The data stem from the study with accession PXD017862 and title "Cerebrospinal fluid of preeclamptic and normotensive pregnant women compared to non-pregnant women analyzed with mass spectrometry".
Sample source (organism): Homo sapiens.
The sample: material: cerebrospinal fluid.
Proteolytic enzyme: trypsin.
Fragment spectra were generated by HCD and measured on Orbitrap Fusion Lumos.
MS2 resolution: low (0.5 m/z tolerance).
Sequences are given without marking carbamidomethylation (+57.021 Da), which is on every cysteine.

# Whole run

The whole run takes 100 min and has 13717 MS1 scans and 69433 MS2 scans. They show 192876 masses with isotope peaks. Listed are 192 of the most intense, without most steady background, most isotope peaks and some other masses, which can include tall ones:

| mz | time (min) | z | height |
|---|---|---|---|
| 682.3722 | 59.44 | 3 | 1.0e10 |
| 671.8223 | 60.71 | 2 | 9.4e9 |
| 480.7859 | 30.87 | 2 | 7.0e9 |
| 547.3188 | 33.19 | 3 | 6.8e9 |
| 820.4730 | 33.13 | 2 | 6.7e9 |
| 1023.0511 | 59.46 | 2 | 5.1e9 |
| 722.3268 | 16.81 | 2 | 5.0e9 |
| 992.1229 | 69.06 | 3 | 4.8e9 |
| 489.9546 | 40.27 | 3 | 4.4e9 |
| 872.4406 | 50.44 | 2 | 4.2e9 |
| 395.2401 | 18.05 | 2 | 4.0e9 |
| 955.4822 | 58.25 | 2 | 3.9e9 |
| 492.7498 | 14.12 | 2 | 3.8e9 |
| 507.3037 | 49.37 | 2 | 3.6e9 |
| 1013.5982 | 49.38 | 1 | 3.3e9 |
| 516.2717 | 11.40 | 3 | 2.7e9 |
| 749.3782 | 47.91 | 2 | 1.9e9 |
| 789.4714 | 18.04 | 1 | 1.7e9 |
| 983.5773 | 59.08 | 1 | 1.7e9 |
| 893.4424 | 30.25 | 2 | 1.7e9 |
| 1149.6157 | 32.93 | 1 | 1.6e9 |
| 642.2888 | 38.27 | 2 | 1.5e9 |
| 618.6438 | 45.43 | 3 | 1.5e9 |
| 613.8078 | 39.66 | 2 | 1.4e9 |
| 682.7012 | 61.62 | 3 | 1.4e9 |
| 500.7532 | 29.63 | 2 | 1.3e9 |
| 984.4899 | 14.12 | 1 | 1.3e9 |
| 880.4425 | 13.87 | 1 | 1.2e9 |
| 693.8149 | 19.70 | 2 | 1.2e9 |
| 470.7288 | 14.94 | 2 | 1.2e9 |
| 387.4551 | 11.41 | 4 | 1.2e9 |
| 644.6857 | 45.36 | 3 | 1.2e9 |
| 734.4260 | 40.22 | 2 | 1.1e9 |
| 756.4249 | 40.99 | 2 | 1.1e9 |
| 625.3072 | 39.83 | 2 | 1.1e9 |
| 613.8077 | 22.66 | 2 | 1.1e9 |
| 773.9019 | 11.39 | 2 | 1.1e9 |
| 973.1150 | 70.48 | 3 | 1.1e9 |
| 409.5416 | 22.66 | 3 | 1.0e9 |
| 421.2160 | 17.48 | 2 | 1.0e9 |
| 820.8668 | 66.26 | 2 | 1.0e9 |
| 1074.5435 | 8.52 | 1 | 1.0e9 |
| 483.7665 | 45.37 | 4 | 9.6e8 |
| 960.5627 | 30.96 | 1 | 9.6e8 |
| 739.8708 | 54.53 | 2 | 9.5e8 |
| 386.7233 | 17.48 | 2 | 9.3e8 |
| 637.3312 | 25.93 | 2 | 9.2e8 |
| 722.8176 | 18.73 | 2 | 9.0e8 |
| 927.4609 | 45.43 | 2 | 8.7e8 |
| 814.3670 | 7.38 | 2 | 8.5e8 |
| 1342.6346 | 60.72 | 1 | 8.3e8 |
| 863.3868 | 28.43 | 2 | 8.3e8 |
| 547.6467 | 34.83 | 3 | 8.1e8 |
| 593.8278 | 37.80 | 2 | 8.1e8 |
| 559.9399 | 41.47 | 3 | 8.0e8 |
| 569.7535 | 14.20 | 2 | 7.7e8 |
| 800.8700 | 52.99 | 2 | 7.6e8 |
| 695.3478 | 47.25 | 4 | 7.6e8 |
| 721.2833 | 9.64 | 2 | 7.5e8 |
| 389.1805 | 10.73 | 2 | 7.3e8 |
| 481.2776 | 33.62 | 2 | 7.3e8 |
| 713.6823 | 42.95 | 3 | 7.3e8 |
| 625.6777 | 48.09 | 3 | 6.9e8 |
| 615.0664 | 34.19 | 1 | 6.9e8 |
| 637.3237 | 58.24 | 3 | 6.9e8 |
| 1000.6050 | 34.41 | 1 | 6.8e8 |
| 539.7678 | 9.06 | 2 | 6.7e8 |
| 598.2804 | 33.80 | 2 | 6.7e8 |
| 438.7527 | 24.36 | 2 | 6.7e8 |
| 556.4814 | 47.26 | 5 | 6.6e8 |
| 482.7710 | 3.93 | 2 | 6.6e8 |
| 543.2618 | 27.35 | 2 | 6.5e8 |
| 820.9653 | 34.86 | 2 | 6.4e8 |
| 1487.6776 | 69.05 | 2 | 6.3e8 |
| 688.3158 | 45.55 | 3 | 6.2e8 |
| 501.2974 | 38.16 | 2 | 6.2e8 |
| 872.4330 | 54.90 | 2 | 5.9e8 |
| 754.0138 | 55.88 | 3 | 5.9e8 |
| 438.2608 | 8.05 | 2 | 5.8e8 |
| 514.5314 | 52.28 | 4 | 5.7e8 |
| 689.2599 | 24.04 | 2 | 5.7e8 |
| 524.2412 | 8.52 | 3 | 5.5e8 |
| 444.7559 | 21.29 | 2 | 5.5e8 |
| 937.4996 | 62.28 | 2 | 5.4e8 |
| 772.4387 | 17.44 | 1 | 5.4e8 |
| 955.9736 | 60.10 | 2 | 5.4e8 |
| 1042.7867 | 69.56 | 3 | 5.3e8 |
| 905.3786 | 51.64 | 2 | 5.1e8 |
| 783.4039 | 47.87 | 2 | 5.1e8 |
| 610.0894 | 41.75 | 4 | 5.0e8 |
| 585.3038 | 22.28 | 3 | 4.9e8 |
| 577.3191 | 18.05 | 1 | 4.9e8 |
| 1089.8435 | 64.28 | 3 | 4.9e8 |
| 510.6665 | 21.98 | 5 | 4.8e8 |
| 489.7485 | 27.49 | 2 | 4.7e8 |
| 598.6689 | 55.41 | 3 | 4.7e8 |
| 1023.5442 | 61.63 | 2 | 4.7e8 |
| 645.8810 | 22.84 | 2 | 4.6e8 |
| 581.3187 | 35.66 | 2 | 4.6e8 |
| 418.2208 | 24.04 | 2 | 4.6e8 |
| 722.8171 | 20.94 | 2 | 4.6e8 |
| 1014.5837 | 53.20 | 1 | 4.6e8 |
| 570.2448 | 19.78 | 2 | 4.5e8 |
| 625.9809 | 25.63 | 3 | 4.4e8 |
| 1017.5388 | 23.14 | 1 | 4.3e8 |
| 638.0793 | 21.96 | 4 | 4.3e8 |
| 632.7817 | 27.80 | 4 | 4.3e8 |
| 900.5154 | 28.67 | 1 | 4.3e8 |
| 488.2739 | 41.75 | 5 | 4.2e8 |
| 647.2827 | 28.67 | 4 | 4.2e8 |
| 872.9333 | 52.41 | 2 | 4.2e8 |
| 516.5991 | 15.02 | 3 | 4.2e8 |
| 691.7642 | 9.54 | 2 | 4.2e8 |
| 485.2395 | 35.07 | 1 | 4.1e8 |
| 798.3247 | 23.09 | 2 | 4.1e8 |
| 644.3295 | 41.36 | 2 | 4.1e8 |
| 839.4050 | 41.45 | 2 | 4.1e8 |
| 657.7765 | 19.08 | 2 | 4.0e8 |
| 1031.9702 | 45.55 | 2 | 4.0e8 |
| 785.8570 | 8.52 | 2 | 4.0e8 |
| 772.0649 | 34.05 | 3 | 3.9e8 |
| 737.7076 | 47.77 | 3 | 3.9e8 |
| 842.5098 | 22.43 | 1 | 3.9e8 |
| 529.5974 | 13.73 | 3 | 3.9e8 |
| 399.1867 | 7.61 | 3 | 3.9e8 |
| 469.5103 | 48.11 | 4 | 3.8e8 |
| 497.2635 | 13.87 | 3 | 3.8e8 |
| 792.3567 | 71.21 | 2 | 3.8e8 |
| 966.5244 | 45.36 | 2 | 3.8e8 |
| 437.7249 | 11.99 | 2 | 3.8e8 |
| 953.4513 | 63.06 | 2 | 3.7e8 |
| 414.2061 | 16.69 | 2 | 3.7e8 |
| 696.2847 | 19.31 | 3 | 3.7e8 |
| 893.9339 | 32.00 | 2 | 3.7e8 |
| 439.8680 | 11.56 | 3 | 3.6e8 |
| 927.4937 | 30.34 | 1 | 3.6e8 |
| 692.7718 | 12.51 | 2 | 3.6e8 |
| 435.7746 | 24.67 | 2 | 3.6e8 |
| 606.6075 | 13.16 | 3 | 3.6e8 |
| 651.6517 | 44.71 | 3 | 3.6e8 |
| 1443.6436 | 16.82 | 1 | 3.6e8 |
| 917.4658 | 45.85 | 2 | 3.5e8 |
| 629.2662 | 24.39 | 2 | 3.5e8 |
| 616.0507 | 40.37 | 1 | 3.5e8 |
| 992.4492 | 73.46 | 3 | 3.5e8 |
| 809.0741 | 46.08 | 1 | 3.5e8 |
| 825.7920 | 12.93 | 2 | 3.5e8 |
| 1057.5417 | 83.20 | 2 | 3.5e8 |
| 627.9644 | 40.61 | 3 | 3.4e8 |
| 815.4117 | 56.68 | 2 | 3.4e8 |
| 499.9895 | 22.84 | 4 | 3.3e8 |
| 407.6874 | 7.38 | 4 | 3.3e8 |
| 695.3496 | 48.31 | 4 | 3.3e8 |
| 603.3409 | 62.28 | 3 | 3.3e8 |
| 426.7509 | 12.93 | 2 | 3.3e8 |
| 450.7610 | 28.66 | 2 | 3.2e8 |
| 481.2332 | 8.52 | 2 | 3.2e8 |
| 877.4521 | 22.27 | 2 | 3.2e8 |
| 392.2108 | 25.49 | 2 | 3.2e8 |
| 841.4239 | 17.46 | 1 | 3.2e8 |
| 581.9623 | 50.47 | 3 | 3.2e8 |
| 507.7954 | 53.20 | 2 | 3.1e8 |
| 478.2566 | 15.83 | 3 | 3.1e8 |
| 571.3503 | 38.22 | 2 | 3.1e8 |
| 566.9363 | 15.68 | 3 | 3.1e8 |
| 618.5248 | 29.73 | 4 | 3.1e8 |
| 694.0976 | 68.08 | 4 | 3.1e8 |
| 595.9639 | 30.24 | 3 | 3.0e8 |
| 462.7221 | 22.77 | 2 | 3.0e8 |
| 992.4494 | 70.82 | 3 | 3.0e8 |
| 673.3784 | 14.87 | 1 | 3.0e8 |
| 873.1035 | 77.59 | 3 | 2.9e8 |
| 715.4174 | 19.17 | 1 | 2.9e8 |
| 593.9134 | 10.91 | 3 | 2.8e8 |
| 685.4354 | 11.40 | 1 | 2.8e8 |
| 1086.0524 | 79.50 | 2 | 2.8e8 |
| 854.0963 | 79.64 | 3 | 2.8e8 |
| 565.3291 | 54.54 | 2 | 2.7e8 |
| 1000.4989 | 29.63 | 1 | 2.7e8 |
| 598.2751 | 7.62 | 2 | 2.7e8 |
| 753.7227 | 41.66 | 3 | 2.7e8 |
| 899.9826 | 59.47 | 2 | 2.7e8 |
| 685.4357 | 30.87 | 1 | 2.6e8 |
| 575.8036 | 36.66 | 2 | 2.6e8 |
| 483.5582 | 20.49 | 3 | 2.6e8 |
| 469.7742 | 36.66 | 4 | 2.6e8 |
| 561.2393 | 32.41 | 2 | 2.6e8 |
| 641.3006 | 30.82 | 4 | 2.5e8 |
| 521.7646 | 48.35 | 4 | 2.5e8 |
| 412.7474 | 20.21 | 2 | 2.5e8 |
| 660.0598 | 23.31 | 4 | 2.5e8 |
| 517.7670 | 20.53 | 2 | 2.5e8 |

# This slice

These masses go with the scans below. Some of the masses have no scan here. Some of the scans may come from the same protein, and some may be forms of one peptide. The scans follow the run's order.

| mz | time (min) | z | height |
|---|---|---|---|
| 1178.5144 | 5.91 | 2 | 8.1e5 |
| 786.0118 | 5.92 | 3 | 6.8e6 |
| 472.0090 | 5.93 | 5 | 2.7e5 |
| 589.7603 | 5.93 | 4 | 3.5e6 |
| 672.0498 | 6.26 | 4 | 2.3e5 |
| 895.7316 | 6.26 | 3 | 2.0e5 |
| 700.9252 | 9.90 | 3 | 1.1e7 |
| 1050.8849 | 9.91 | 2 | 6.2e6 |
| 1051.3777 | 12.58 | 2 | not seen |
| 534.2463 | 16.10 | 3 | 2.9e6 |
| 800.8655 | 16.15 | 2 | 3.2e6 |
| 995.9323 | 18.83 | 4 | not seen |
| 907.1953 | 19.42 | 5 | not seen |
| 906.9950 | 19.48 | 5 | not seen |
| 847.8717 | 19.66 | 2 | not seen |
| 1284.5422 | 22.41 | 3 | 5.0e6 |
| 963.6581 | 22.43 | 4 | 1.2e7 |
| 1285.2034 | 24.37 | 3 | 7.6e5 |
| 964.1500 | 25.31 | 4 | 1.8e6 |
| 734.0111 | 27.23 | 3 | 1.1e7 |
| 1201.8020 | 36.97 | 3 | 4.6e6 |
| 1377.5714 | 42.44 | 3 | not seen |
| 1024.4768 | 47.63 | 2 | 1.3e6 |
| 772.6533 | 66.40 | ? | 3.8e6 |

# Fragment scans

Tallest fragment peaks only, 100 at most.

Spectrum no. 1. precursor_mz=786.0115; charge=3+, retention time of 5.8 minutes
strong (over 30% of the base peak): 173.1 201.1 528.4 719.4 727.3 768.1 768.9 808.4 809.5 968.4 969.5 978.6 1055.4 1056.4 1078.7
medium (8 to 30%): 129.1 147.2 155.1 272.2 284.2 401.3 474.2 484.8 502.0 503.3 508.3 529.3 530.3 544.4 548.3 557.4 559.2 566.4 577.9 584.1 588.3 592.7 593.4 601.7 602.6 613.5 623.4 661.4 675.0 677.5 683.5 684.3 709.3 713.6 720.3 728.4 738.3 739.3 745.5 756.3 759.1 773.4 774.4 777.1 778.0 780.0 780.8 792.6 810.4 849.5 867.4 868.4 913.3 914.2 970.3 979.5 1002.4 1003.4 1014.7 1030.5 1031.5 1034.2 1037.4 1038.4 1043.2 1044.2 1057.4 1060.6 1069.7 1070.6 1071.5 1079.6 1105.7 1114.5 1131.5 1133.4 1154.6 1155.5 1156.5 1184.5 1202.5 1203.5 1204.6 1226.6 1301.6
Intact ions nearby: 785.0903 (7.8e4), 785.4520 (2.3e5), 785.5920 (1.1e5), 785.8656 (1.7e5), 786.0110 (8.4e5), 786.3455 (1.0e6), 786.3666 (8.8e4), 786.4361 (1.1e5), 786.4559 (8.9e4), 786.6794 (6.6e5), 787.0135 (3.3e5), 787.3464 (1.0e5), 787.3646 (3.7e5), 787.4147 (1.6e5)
Matches:
#1 AEAEENEKETAVSTEDDSHHK - 0.99
Ion assignments:
y1 +K 147.2
y2 +H 284.2
y4 +SH 508.3
y5 +D 623.4
y6 +D 738.3
y8 +TE 968.4
y9 +S 1055.4
y10 +V 1154.6
y10++ 577.9
y11++ +A 613.5
y14++ +KET 792.6
y16++ +NE 914.2
y17++ +E 978.6
y18++ +E 1043.2
y19++ +A 1078.7
b2 +AE 201.1
b3 +A 272.2
b4 +E 401.3
b9 1030.5
b10 +T 1131.5
b10++ 566.4
b11 +A 1202.5
b11++ 601.7
b12 +V 1301.6
b14++ +ST 745.5
b20++ 1105.7
y1-H2O 129.1
b7-NH3 756.3
b11-H2O 1184.5
a2 173.1
a9 1002.4
y19+++ or y13-H2O++ 719.4
y7 or b16++ 867.4
y9-H2O or b19++ 1037.4
precursor-H2O+++ 780.0
y8 13C 969.5
y9 13C 1056.4
y10 13C 1155.5
b11 13C 1203.5

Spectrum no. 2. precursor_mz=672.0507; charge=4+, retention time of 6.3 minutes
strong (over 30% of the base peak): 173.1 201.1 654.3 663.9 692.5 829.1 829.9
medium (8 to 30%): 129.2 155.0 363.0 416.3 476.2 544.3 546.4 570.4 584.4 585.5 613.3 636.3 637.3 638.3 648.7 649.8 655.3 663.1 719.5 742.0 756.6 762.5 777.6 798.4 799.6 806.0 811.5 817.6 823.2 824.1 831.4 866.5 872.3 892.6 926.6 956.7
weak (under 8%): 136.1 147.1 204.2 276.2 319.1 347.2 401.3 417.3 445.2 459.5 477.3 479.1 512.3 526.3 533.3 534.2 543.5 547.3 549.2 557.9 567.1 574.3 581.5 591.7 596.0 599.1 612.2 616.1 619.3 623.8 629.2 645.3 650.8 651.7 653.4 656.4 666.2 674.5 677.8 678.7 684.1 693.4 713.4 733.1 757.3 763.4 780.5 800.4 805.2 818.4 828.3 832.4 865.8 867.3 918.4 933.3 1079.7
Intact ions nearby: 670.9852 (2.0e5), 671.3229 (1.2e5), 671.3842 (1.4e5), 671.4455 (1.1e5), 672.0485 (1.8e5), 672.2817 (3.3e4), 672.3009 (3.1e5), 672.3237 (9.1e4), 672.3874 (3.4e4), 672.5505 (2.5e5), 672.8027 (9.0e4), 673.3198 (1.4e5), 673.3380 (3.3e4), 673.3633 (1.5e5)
Compared with scan 1, this peptide measures about 329.16 Da heavier. The peaks in common include that scan's b2, b4 and y1. Moved by the same mass, divided by the ion's charge: scan 1's y10++ to 742.0 (y13++ here), y11++ to 777.6 (y14++ here).
Matches:
#1 AEAEEN[Deamidated]EKETAVSTEDDSHHKAEK - 0.90
Ion assignments:
y1 +K 147.1
y2 +E 276.2
y3 +A 347.2
y5 +HK 612.2
y8++ +DSH 476.2
y12++ 692.5
y13++ +V 742.0
y14++ +A 777.6
y16++ +ET 892.6
y17++ +K 956.7
y19+++ +N[Deamidated]E 719.5
y20+++ +E 762.5
y22+++ +AE 829.1
y23+++ +E 872.3
b2 +AE 201.1
b4 +AE 401.3
b6 +EN[Deamidated] 645.3
y1-H2O 129.2
b7-NH3 757.3
a2 173.1

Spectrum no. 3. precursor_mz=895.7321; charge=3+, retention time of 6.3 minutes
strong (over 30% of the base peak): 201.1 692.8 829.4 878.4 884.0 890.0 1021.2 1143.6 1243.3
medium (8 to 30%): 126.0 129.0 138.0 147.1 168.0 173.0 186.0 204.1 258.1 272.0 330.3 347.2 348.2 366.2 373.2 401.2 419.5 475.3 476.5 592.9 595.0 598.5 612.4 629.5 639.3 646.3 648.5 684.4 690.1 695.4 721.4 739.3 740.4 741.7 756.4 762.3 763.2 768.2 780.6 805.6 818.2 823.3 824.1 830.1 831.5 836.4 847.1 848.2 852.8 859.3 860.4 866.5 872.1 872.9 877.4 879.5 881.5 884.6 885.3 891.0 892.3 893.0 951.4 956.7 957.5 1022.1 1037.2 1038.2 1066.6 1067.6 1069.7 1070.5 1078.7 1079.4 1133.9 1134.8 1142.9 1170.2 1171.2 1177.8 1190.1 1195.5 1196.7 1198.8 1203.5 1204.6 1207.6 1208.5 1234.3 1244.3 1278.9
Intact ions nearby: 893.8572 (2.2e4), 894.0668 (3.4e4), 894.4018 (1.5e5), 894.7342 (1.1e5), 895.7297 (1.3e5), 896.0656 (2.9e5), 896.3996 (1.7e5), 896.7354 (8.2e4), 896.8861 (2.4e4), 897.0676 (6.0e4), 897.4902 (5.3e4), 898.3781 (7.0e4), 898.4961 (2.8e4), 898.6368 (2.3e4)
The same neutral mass as scan 2, in a different charge state and at about the same time. The peaks in common include that scan's b4, y1, y3, y5, y12++, y16++, y17++ and y22+++.
Matches:
#1 AEAEEN[Deamidated]EKETAVSTEDDSHHKAEK - 0.90
Ion assignments:
y1 +K 147.1
y3 +AE 347.2
y4 +K 475.3
y5 +H 612.4
y7 +SH 836.4
y8 +D 951.4
y9 +D 1066.6
y10 +E 1195.5
y12++ +ST 692.8
y16++ 892.3
y17++ +K 956.7
y18++ +E 1021.2
y19++ +N[Deamidated] 1078.7
y21++ +EE 1207.6
y22++ +A 1243.3
y22+++ 829.4
b2 +AE 201.1
b3 +A 272.0
b4 +E 401.2
b11 1203.5
b13++ +VS 695.4
b21++ 1170.2
b8-NH3 885.3
a2 173.0
precursor-H2O+++ 890.0
b11 13C 1204.6

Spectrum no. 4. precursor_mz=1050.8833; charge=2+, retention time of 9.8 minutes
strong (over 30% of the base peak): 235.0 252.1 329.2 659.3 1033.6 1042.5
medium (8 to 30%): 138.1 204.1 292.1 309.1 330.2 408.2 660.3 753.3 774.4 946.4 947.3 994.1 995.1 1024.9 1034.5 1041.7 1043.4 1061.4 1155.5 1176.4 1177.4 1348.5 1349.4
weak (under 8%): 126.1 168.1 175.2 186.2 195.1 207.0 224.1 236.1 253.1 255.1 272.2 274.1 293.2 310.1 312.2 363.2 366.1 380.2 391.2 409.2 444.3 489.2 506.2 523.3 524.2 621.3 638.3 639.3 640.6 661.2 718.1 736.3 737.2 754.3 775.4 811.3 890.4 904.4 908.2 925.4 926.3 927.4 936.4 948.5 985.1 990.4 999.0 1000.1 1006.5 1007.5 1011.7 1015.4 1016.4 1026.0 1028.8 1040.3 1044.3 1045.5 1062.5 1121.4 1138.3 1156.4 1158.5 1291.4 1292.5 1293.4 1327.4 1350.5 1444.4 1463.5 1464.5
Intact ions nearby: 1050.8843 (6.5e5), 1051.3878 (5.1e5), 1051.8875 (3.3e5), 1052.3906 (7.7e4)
Matches:
#1 NHGVDDDGDDDGDDGGTDGPR - 0.99
Ion assignments:
y1 +R 175.2
y2 +P 272.2
y3 +G 329.2
y4 +D 444.3
y7 +GGT 659.3
y8 +D 774.4
y10 +GD 946.4
y11 +D 1061.4
y12 +D 1176.4
y13 +D 1291.4
y14 +G 1348.5
y15 +D 1463.5
y20++ 994.1
b2 +NH 252.1
b3 +G 309.1
b4 +V 408.2
b5 +D 523.3
b6 +D 638.3
b7 +D 753.3
b10 +GDD 1040.3
b11 +D 1155.5
b13 +GD 1327.4
y2-NH3 255.1
y3-NH3 312.2
y12-H2O 1158.5
b2-NH3 235.0
b3-NH3 292.1
b4-NH3 391.2
b5-NH3 506.2
b6-NH3 621.3
b7-NH3 736.3
b11-NH3 1138.3
a2 224.1
a4 380.2
precursor-H2O++ 1041.7
y7 13C 660.3
b7 13C 754.3
y8 13C 775.4
y10 13C 947.3
y11 13C 1062.5
b11 13C 1156.4
y12 13C 1177.4
y14 13C 1349.4
y15 13C 1464.5

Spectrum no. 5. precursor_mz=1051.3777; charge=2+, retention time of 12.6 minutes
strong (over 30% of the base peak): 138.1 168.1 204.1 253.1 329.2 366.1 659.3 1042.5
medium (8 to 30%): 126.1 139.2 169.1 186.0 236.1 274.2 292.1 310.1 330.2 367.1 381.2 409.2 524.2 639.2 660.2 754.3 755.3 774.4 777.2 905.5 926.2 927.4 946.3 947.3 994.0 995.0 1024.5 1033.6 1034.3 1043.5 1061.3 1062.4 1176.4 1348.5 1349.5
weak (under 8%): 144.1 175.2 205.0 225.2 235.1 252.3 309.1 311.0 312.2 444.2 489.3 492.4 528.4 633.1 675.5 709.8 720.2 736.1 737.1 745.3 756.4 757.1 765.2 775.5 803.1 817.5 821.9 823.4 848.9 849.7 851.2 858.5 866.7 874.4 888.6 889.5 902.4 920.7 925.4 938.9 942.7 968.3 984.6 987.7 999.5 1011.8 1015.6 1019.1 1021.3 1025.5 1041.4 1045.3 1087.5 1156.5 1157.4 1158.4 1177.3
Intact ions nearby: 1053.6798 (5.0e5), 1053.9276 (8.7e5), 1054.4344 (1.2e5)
Relative to scan 4, this peptide measures about 0.99 Da heavier. The peaks in common include scan 4's y4, y7, y8, y10, y11, y12, y14 and y20++.
Matches:
#1 N[Deamidated]HGVDDDGDDDGDDGGTDGPR - 0.98
Ion assignments:
y1 +R 175.2
y3 +GP 329.2
y4 +D 444.2
y7 +GGT 659.3
y8 +D 774.4
y9 +D 889.5
y10 +G 946.3
y11 +D 1061.3
y12 +D 1176.4
y14 +GD 1348.5
y19++ 925.4
y20++ +H 994.0
b2 +N[Deamidated]H 253.1
b3 +G 310.1
b4 +V 409.2
b5 +D 524.2
b6 +D 639.2
b7 +D 754.3
b9 +GD 926.2
b10 +D 1041.4
b11 +D 1156.5
b2-H2O 235.1
b2-NH3 236.1
b3-H2O 292.1
a2 225.2
a4 381.2
precursor-H2O++ 1042.5
y7 13C 660.2
y8 13C 775.5
y10 13C 947.3
y11 13C 1062.4
b11 13C 1157.4
y12 13C 1177.3
y14 13C 1349.5

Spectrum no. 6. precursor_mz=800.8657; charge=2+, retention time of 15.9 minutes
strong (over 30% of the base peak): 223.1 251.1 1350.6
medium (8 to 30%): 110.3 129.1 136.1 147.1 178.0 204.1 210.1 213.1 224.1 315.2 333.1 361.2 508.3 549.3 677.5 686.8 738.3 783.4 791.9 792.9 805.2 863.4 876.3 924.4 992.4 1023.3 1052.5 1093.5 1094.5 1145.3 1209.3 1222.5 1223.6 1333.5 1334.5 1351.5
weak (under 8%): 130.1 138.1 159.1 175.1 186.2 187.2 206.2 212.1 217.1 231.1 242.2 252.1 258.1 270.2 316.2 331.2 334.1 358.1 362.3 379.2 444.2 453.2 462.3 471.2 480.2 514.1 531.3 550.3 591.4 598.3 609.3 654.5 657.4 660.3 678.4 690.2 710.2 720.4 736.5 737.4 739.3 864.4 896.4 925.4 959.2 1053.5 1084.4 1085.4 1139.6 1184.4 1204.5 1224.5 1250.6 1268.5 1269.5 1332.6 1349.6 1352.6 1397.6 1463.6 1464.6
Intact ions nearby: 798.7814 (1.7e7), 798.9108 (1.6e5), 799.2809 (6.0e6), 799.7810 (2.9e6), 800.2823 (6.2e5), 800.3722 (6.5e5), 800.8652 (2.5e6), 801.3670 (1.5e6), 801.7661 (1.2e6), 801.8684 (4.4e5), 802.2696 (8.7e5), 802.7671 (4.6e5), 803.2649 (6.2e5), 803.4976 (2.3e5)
Matches:
#1 HIQETEWQSQ[Deamidated]EGK - 0.99
Ion assignments:
y1 +K 147.1
y2 +G 204.1
y3 +E 333.1
y4 +Q[Deamidated] 462.3
y5 +S 549.3
y6 +Q 677.5
y7 +W 863.4
y8 +E 992.4
y9 +T 1093.5
y10 +E 1222.5
y11 +Q 1350.6
y12 +I 1463.6
b2 +HI 251.1
b3 +Q 379.2
b4 +E 508.3
b5 +T 609.3
b6 +E 738.3
b7 +W 924.4
b8 +Q 1052.5
b9 +S 1139.6
b10 +Q[Deamidated] 1268.5
b11 +E 1397.6
y1-H2O 129.1
y2-H2O 186.2
y3-H2O 315.2
y4-H2O 444.2
y5-H2O 531.3
y6-NH3 660.3
y10-H2O 1204.5
y11-H2O 1332.6
y11-NH3 1333.5
b3-H2O 361.2
b5-H2O 591.4
b6-H2O 720.4
b10-H2O 1250.6
a2 223.1
a4 480.2
a7 896.4
precursor-H2O++ 791.9
imm. W 159.1
y5 13C 550.3
y6 13C 678.4
b6 13C 739.3
y7 13C 864.4
b7 13C 925.4
b8 13C 1053.5
y9 13C 1094.5
y10 13C 1223.6
y11-NH3 13C 1334.5
y11 13C 1351.5
y12 13C 1464.6

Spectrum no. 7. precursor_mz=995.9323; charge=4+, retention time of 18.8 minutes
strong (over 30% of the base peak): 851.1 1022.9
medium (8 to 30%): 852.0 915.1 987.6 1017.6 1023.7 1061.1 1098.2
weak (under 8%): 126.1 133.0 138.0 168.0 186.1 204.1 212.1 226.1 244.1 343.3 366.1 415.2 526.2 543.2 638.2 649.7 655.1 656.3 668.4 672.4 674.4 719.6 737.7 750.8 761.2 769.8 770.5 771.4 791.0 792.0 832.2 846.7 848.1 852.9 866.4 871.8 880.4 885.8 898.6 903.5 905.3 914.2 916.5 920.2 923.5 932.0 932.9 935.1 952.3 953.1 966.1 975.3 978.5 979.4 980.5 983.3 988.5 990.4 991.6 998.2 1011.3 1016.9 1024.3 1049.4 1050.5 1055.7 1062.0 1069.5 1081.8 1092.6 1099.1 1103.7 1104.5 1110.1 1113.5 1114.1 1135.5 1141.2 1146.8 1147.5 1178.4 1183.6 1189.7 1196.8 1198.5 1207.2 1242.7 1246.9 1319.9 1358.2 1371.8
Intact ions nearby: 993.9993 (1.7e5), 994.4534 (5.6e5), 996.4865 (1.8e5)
Matches:
#1 DQGNQEQDPNISNGEEEEEKEPGEVGTHNDNQERK as its M+1 isotope - 0.60
#2 DQGNQEQDPNISN[Deamidated]GEEEEEKEPGEVGTHNDNQERK - 0.10
#3 another sequence or form - 0.30
Ion assignments (first sequence):
y9 1141.2
y27+++ 1022.9
y28+++ +D 1061.1
b2 +DQ 244.1
b8 915.1
a10 1098.2

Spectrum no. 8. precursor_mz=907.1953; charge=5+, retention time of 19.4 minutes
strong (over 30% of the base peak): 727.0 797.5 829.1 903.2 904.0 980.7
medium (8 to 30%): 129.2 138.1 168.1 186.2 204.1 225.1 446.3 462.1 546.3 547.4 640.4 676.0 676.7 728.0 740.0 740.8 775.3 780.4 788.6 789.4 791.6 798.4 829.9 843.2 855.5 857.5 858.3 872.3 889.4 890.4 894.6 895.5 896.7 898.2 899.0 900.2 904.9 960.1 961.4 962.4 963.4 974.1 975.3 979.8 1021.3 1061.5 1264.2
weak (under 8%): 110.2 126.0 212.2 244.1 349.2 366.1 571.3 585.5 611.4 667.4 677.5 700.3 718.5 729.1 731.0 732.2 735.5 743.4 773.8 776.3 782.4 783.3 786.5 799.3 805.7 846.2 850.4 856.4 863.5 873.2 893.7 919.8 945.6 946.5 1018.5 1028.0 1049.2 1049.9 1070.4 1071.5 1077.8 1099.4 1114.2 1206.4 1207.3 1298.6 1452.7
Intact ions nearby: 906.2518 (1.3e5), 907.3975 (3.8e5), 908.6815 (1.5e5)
Matches:
#1 HSQGLRDQGNQEQDPN[Deamidated]ISN[Deamidated]GEEEEEKEPGEVGTHNDNQER - 0.55
#2 HSQGLRDQGNQEQ[Deamidated]DPNISN[Deamidated]GEEEEEKEPGEVGTHNDNQER - 0.15
#3 HSQGLRDQ[Deamidated]GNQEQDPNISN[Deamidated]GEEEEEKEPGEVGTHNDNQER - 0.05
#4 another sequence or form - 0.25
The fragments leave the site open.
Ion assignments (first sequence):
y4 546.3
y6 +ND 775.3
y9 +GTH 1070.4
y10++ +V 585.5
y13 +PGE 1452.7
y14++ +E 791.6
y15++ +K 855.5
y18++ +EEE 1049.2
y22++ 1264.2
y22+++ 843.2
y23+++ +S 872.3
y26+++ +PN[Deamidated]I 980.7
b2 +HS 225.1
b8++ 462.1
b10++ +GN 547.4
b11++ +Q 611.4
b12++ +E 676.0
b13++ +Q 740.0
b14++ +D 797.5
b17++ +PN[Deamidated]I 960.1
b9-H2O 961.4
y13++ or b20+++ 727.0
y6 13C 776.3
b9-H2O 13C 962.4

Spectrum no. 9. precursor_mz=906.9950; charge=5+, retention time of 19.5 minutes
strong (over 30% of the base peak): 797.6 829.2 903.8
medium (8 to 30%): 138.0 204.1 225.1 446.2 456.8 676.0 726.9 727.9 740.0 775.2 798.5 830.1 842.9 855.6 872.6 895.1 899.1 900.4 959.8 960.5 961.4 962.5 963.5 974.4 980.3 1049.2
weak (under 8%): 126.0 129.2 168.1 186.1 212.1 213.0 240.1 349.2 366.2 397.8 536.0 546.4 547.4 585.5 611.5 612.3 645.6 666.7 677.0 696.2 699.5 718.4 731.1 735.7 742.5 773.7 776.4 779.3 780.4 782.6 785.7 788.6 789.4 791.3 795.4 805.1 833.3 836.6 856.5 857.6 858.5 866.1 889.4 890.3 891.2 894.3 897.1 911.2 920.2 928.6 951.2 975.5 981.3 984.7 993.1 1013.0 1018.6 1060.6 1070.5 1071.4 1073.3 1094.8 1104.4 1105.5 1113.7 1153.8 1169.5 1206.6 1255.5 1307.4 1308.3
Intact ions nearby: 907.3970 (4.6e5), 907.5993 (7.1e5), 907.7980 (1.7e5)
Matches:
#1 HSQGLRDQGNQEQDPNISN[Deamidated]GEEEEEKEPGEVGTHNDNQER - 0.30
#2 HSQ[Deamidated]GLRDQGNQEQDPNISNGEEEEEKEPGEVGTHNDNQER - 0.15
#3 HSQGLRDQ[Deamidated]GNQEQDPNISNGEEEEEKEPGEVGTHNDNQER - 0.15
#4 HSQGLRDQGNQEQDPN[Deamidated]ISNGEEEEEKEPGEVGTHNDNQER - 0.10
#5 another sequence or form - 0.30
The fragments leave the site open.
Ion assignments (first sequence):
y4 546.4
y6 +ND 775.2
y7++ +H 456.8
y9 +GT 1070.5
y10 +V 1169.5
y13++ +PGE 726.9
y18++ 1049.2
y21++ +GEE 1206.6
y26+++ 980.3
b2 +HS 225.1
b12++ 676.0
b13++ +Q 740.0
b14++ +D 797.6
b17++ +PNI 959.8
b9-H2O 961.4
y15++ or b23+++ 855.6
b9-H2O 13C 962.5

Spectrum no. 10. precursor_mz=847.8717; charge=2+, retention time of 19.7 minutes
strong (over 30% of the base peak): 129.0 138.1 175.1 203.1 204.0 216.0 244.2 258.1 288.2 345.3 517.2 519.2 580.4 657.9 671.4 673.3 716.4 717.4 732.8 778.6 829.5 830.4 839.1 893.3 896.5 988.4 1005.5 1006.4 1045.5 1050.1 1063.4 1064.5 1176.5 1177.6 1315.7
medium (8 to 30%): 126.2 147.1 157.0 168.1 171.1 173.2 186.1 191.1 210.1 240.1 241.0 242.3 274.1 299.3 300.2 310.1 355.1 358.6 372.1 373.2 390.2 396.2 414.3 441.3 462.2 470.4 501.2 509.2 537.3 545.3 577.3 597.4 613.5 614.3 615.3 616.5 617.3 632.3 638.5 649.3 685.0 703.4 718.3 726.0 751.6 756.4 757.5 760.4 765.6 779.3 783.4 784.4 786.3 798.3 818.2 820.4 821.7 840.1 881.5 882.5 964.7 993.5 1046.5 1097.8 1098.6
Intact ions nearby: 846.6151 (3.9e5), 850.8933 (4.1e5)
Matches:
#1 SSSQELGLKDQEDSDG - 0.99
Ion assignments:
y2 +DG 191.1
y8 893.3
y9 +L 1006.4
y10 +G 1063.4
y11 +L 1176.5
y13++ +QE 717.4
b2 +SS 175.1
b4 +SQ 390.2
b5 +E 519.2
b6 +L 632.3
b10 1045.5
b2-H2O 157.0
b3-H2O 244.2
b4-H2O 372.1
b5-H2O 501.2
b6-H2O 614.3
b7-H2O 671.4
b8-H2O 784.4
a2 147.1
precursor-H2O++ 839.1
b10 13C 1046.5
y10 13C 1064.5
y11 13C 1177.6

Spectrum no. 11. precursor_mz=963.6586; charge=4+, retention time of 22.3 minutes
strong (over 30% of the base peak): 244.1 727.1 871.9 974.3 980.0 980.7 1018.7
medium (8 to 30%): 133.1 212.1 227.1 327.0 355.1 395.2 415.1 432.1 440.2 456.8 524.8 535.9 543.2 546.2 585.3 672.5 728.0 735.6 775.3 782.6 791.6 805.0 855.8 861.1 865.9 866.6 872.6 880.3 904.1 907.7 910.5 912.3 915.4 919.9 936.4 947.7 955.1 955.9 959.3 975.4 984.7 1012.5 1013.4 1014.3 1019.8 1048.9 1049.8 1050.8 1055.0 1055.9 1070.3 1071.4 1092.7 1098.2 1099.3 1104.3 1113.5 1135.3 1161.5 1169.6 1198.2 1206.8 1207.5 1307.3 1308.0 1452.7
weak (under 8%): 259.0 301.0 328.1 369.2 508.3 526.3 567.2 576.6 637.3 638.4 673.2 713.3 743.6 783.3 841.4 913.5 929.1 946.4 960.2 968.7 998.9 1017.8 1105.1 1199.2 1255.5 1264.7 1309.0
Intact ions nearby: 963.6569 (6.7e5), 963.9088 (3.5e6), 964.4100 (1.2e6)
Matches:
#1 DQGNQEQDPNISNGEEEEEKEPGEVGTHNDNQER - 0.99
Ion assignments:
y3 +QER 432.1
y4 +N 546.2
y6 +ND 775.3
y7 +H 912.3
y7++ 456.8
y9 +GT 1070.3
y9++ 535.9
y10 +V 1169.6
y10++ 585.3
y13 +PGE 1452.7
y13++ 727.1
y14++ +E 791.6
y16++ +EK 919.9
y17++ +E 984.7
y18++ +E 1048.9
y19++ +E 1113.5
y21++ +GE 1206.8
y23++ +SN 1307.3
y23+++ 871.9
y25+++ +NI 947.7
y26+++ +P 980.0
b2 +DQ 244.1
b3 +G 301.0
b4 +N 415.1
b5 +Q 543.2
b8 +EQD 915.4
b9 +P 1012.5
b2-NH3 227.1
b5-NH3 526.3
precursor-H2O++++ 959.3
y7 13C 913.5

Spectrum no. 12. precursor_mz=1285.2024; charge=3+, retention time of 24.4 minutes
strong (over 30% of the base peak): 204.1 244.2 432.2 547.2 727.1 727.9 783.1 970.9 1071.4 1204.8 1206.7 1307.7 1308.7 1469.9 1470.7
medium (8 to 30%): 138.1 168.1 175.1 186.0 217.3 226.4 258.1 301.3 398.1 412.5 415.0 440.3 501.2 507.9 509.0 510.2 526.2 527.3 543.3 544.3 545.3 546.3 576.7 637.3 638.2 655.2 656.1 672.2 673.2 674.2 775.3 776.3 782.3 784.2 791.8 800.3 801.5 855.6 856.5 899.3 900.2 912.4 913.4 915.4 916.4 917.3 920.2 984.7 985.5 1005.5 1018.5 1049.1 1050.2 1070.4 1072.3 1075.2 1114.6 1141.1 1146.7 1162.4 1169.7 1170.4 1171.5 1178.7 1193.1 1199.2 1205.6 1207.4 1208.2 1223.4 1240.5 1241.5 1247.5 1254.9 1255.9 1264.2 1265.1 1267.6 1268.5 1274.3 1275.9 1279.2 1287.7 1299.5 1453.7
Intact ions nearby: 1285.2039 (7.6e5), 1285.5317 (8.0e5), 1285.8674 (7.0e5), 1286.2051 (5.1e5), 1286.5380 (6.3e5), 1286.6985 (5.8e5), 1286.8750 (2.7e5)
Compared with scan 11, this peptide measures about 1.98 Da heavier. The peaks in common include that scan's b2, b3, b4, y3, y21++ and y23++.
Matches:
#1 DQGNQ[Deamidated]EQDPNISNGEEEEEKEPGEVGTHNDN[Deamidated]QER - 0.50
#2 DQGNQ[Deamidated]EQDPNISNGEEEEEKEPGEVGTHN[Deamidated]DNQER - 0.10
#3 DQGNQ[Deamidated]EQDPNISNGEEEEEKEPGEVGTHNDNQ[Deamidated]ER - 0.10
#4 DQGN[Deamidated]QEQDPNISNGEEEEEKEPGEVGTHNDN[Deamidated]QER - 0.05
#5 another sequence or form - 0.25
The fragments leave the site open.
Ion assignments (first sequence):
y1 +R 175.1
y3 +QE 432.2
y4 +N[Deamidated] 547.2
y9 1071.4
y10 +V 1170.4
y11 +E 1299.5
y13 +PG 1453.7
y20++ 1178.7
y21++ +G 1206.7
y22++ +N 1264.2
y23++ +S 1307.7
y26++ +PNI 1469.9
b2 +DQ 244.2
b3 +G 301.3
b4 +N 415.0
b8 916.4
b11 +PNI 1240.5
b5-H2O 526.2
b8-NH3 899.3
b8 13C 917.3
y9 13C 1072.3

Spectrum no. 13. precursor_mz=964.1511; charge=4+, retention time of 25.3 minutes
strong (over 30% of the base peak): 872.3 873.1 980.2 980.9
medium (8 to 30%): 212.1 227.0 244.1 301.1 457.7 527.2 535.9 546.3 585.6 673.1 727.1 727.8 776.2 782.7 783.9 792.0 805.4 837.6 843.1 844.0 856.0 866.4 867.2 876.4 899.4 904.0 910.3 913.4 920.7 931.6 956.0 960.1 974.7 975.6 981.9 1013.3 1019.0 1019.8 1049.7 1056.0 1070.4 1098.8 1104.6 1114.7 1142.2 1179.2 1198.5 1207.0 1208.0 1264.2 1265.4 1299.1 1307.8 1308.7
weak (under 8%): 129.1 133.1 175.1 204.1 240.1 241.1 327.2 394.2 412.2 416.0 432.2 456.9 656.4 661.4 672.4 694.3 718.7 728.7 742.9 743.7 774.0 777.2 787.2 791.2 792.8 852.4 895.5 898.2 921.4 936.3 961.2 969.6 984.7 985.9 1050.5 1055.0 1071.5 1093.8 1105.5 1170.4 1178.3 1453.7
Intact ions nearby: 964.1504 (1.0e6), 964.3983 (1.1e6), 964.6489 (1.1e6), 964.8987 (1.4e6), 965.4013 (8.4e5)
Relative to scan 11, the neutral mass is about 1.97 Da heavier. Shared peaks include that scan's b3, y3, y4, y14++, y21++, y23++, y23+++ and y26+++.
Matches:
#1 DQGN[Deamidated]QEQDPNISNGEEEEEKEPGEVGTHN[Deamidated]DNQER - 0.55
#2 DQGNQ[Deamidated]EQDPNISNGEEEEEKEPGEVGTHN[Deamidated]DNQER - 0.20
#3 DQGNQEQDPNISN[Deamidated]GEEEEEKEPGEVGTHN[Deamidated]DNQER - 0.10
#4 DQGNQEQ[Deamidated]DPNISNGEEEEEKEPGEVGTHN[Deamidated]DNQER - 0.05
The fragments leave the site open.
Ion assignments (first sequence):
y1 +R 175.1
y3 +QE 432.2
y4 +N 546.3
y5 +D 661.4
y6 +N[Deamidated] 776.2
y7 +H 913.4
y10 +VGT 1170.4
y13 +PGE 1453.7
y14++ +E 792.0
y15++ +K 856.0
y18++ +EEE 1049.7
y21++ +GEE 1207.0
y22++ +N 1264.2
y22+++ 843.1
y23++ +S 1307.8
y23+++ 872.3
y26+++ +PNI 980.2
b2 +DQ 244.1
b3 +G 301.1
b4 +N[Deamidated] 416.0
b6 +QE 673.1
b9 +QDP 1013.3
b2-NH3 227.0
b5-NH3 527.2
y6 13C 777.2

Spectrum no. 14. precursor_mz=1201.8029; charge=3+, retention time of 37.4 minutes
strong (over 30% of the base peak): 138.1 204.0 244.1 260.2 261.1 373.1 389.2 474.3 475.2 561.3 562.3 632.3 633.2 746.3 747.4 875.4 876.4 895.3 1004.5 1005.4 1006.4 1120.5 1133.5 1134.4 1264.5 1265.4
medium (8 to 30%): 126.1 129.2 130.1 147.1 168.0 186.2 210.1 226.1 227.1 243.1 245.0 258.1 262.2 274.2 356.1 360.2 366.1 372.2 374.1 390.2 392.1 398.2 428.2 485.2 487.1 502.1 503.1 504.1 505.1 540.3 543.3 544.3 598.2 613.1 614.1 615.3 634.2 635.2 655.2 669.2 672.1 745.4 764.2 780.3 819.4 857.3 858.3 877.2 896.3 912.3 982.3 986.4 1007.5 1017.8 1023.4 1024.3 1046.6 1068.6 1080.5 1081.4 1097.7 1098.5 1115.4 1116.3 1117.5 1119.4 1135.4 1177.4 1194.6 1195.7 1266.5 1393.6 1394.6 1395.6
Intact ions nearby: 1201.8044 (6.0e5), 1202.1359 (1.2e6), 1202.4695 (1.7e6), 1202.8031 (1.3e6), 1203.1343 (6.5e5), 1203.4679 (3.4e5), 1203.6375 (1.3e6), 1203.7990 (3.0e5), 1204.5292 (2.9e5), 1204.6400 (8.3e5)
Matches:
#1 MQEDEFDQ[Deamidated]GNQEQEDNSNAEMEEENASNVNK - 0.20
#2 MQEDEFDQGN[Deamidated]QEQEDNSNAEMEEENASNVNK - 0.15
#3 MQEDEFDQGNQEQEDN[Deamidated]SNAEMEEENASNVNK - 0.15
#4 MQEDEFDQGNQEQ[Deamidated]EDNSNAEMEEENASNVNK - 0.15
#5 another sequence or form - 0.35
The fragments leave the site open.
Ion assignments (first sequence):
y1 +K 147.1
y2 +N 261.1
y3 +V 360.2
y4 +N 474.3
y5 +S 561.3
y6 +A 632.3
y7 +N 746.3
y8 +E 875.4
y9 +E 1004.5
y10 +E 1133.5
y11 +M 1264.5
y12 +E 1393.6
b2 +MQ 260.2
b3 +E 389.2
b4 +D 504.1
b6 +EF 780.3
b7 +D 895.3
b8 +Q[Deamidated] 1024.3
y2-H2O 243.1
y5-H2O 543.3
y6-NH3 615.3
y8-H2O 857.3
y8-NH3 858.3
y9-H2O 986.4
b4-NH3 487.1
b10-H2O 1177.4
y5 13C 562.3
y9 13C 1005.4
y10 13C 1134.4
y11 13C 1265.4

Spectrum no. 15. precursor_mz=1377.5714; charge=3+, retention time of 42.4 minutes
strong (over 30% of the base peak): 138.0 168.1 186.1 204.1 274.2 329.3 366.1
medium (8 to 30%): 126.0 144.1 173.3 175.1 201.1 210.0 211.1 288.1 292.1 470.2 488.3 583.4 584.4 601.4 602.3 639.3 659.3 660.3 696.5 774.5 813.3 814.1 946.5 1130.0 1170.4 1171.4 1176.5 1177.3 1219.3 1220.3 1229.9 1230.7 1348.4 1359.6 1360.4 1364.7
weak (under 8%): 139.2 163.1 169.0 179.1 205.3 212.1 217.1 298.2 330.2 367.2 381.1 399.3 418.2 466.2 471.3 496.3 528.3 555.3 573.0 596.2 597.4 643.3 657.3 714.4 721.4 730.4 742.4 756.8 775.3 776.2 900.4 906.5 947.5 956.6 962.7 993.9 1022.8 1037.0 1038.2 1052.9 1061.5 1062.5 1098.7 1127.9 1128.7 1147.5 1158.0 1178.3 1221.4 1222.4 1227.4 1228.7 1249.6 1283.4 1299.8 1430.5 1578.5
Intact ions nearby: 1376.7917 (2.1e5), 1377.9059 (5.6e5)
Matches:
#1 TVSEALLMEPTDDGNTTPRN[Deamidated]HGVDDDGDDDGDDGGTDGPR as its M+1 isotope - 0.55
#2 TVSEALLMEPTDDGN[Deamidated]TTPRNHGVDDDGDDDGDDGGTDGPR as its M+1 isotope - 0.30
Ion assignments (first sequence):
y1 +R 175.1
y3 +GP 329.3
y7 659.3
y8 +D 774.5
y10 +GD 946.5
y11 +D 1061.5
y12 +D 1176.5
y14 +GD 1348.4
y20++ 993.9
y24++ 1228.7
y27++ +GNT 1364.7
b2 +TV 201.1
b3 +S 288.1
b5 +EA 488.3
b6 +L 601.4
b7 +L 714.4
b23++ 1219.3
b36+++ 1229.9
y5-NH3 528.3
b5-H2O 470.2
b6-H2O 583.4
b7-H2O 696.5
a2 173.3
y34+++ or b34+++ 1177.3
y7 13C 660.3
y8 13C 775.3
y10 13C 947.5
y11 13C 1062.5

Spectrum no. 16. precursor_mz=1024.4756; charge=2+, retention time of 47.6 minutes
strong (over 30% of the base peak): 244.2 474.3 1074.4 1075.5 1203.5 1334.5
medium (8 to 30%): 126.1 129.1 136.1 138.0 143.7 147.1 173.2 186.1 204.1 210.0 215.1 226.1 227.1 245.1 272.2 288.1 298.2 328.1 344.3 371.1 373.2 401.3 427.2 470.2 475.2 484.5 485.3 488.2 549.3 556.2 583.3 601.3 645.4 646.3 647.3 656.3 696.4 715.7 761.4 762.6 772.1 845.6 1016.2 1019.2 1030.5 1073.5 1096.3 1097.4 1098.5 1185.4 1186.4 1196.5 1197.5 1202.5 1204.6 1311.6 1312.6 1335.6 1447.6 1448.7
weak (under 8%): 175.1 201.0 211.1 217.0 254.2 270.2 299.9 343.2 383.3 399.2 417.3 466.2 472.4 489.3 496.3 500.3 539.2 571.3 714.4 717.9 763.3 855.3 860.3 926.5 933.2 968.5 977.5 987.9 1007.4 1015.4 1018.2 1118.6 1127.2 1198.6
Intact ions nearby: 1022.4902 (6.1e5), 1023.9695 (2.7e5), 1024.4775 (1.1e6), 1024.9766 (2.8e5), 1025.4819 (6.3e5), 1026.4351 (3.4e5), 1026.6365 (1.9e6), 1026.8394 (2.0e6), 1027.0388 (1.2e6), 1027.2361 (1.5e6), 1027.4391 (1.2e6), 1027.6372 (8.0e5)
Matches:
#1 TVSEALLMEPTDDGN[Deamidated]TTPR - 0.98
Ion assignments:
y1 +R 175.1
y2 +P 272.2
y3 +T 373.2
y4 +T 474.3
y6 +GN[Deamidated] 646.3
y7 +D 761.4
y9 +TD 977.5
y10 +P 1074.4
y11 +E 1203.5
y12 +M 1334.5
y13 +L 1447.6
b2 +TV 201.0
b3 +S 288.1
b4 +E 417.3
b5 +A 488.2
b6 +L 601.3
b7 +L 714.4
b8 +M 845.6
y2-H2O 254.2
y5-H2O 571.3
b3-H2O 270.2
b4-H2O 399.2
b5-H2O 470.2
b6-H2O 583.3
b7-H2O 696.4
a2 173.2
precursor-H2O++ 1015.4
y4 13C 475.2
y6 13C 647.3
y10 13C 1075.5
y11 13C 1204.6
y12 13C 1335.6
y13 13C 1448.7

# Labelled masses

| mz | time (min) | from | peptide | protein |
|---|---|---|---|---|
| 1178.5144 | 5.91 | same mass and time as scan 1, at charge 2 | AEAEENEKETAVSTEDDSHHK | SPARCL1 |
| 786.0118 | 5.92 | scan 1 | AEAEENEKETAVSTEDDSHHK | SPARCL1 |
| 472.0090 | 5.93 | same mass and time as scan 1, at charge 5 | AEAEENEKETAVSTEDDSHHK | SPARCL1 |
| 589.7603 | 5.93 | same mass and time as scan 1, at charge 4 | AEAEENEKETAVSTEDDSHHK | SPARCL1 |
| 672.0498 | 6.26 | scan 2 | AEAEEN[Deamidated]EKETAVSTEDDSHHKAEK | SPARCL1 |
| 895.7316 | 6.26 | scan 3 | AEAEEN[Deamidated]EKETAVSTEDDSHHKAEK | SPARCL1 |
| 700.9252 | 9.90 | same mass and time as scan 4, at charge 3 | NHGVDDDGDDDGDDGGTDGPR | SPARCL1 |
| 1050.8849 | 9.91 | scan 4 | NHGVDDDGDDDGDDGGTDGPR | SPARCL1 |
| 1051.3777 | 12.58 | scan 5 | N[Deamidated]HGVDDDGDDDGDDGGTDGPR | SPARCL1 |
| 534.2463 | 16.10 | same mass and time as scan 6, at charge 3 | HIQETEWQSQ[Deamidated]EGK | SPARCL1 |
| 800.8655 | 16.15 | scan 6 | HIQETEWQSQ[Deamidated]EGK | SPARCL1 |
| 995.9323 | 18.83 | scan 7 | DQGNQEQDPNISNGEEEEEKEPGEVGTHNDNQERK as its M+1 isotope (uncertain) | SPARCL1, if the peptide is right |
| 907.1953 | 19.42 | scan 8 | HSQGLRDQGNQEQDPN[Deamidated]ISN[Deamidated]GEEEEEKEPGEVGTHNDNQER (uncertain) | SPARCL1, if the peptide is right |
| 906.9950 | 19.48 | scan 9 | HSQGLRDQGNQEQDPNISN[Deamidated]GEEEEEKEPGEVGTHNDNQER (only a guess) | SPARCL1, if the peptide is right |
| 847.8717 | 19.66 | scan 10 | SSSQELGLKDQEDSDG | SPARCL1 |
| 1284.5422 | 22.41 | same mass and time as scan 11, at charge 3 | DQGNQEQDPNISNGEEEEEKEPGEVGTHNDNQER | SPARCL1 |
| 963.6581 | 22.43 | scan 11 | DQGNQEQDPNISNGEEEEEKEPGEVGTHNDNQER | SPARCL1 |
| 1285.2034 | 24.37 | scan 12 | DQGNQ[Deamidated]EQDPNISNGEEEEEKEPGEVGTHNDN[Deamidated]QER (uncertain) | SPARCL1, if the peptide is right |
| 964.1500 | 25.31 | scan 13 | DQGN[Deamidated]QEQDPNISNGEEEEEKEPGEVGTHN[Deamidated]DNQER (site uncertain) | SPARCL1 |
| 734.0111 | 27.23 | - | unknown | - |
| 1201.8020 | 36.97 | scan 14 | MQEDEFDQ[Deamidated]GNQEQEDNSNAEMEEENASNVNK (only a guess) | SPARCL1, if the peptide is right |
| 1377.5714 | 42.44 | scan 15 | TVSEALLMEPTDDGNTTPRN[Deamidated]HGVDDDGDDDGDDGGTDGPR as its M+1 isotope (uncertain) | SPARCL1 |
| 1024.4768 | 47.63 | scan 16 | TVSEALLMEPTDDGN[Deamidated]TTPR | SPARCL1 |
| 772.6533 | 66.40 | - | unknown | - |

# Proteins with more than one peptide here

- Scans 1, 2, 3, 4, 5, 6, 10, 11, 13, 15 and 16: 8 peptides of SPARC-like protein 1 (SPARCL1, Q14515). These scans cover residues 47-70, 90-105, 187-220, 287-299 and 315-354 of its 664 residues. Scans 7, 8, 9, 12 and 14 may belong here too.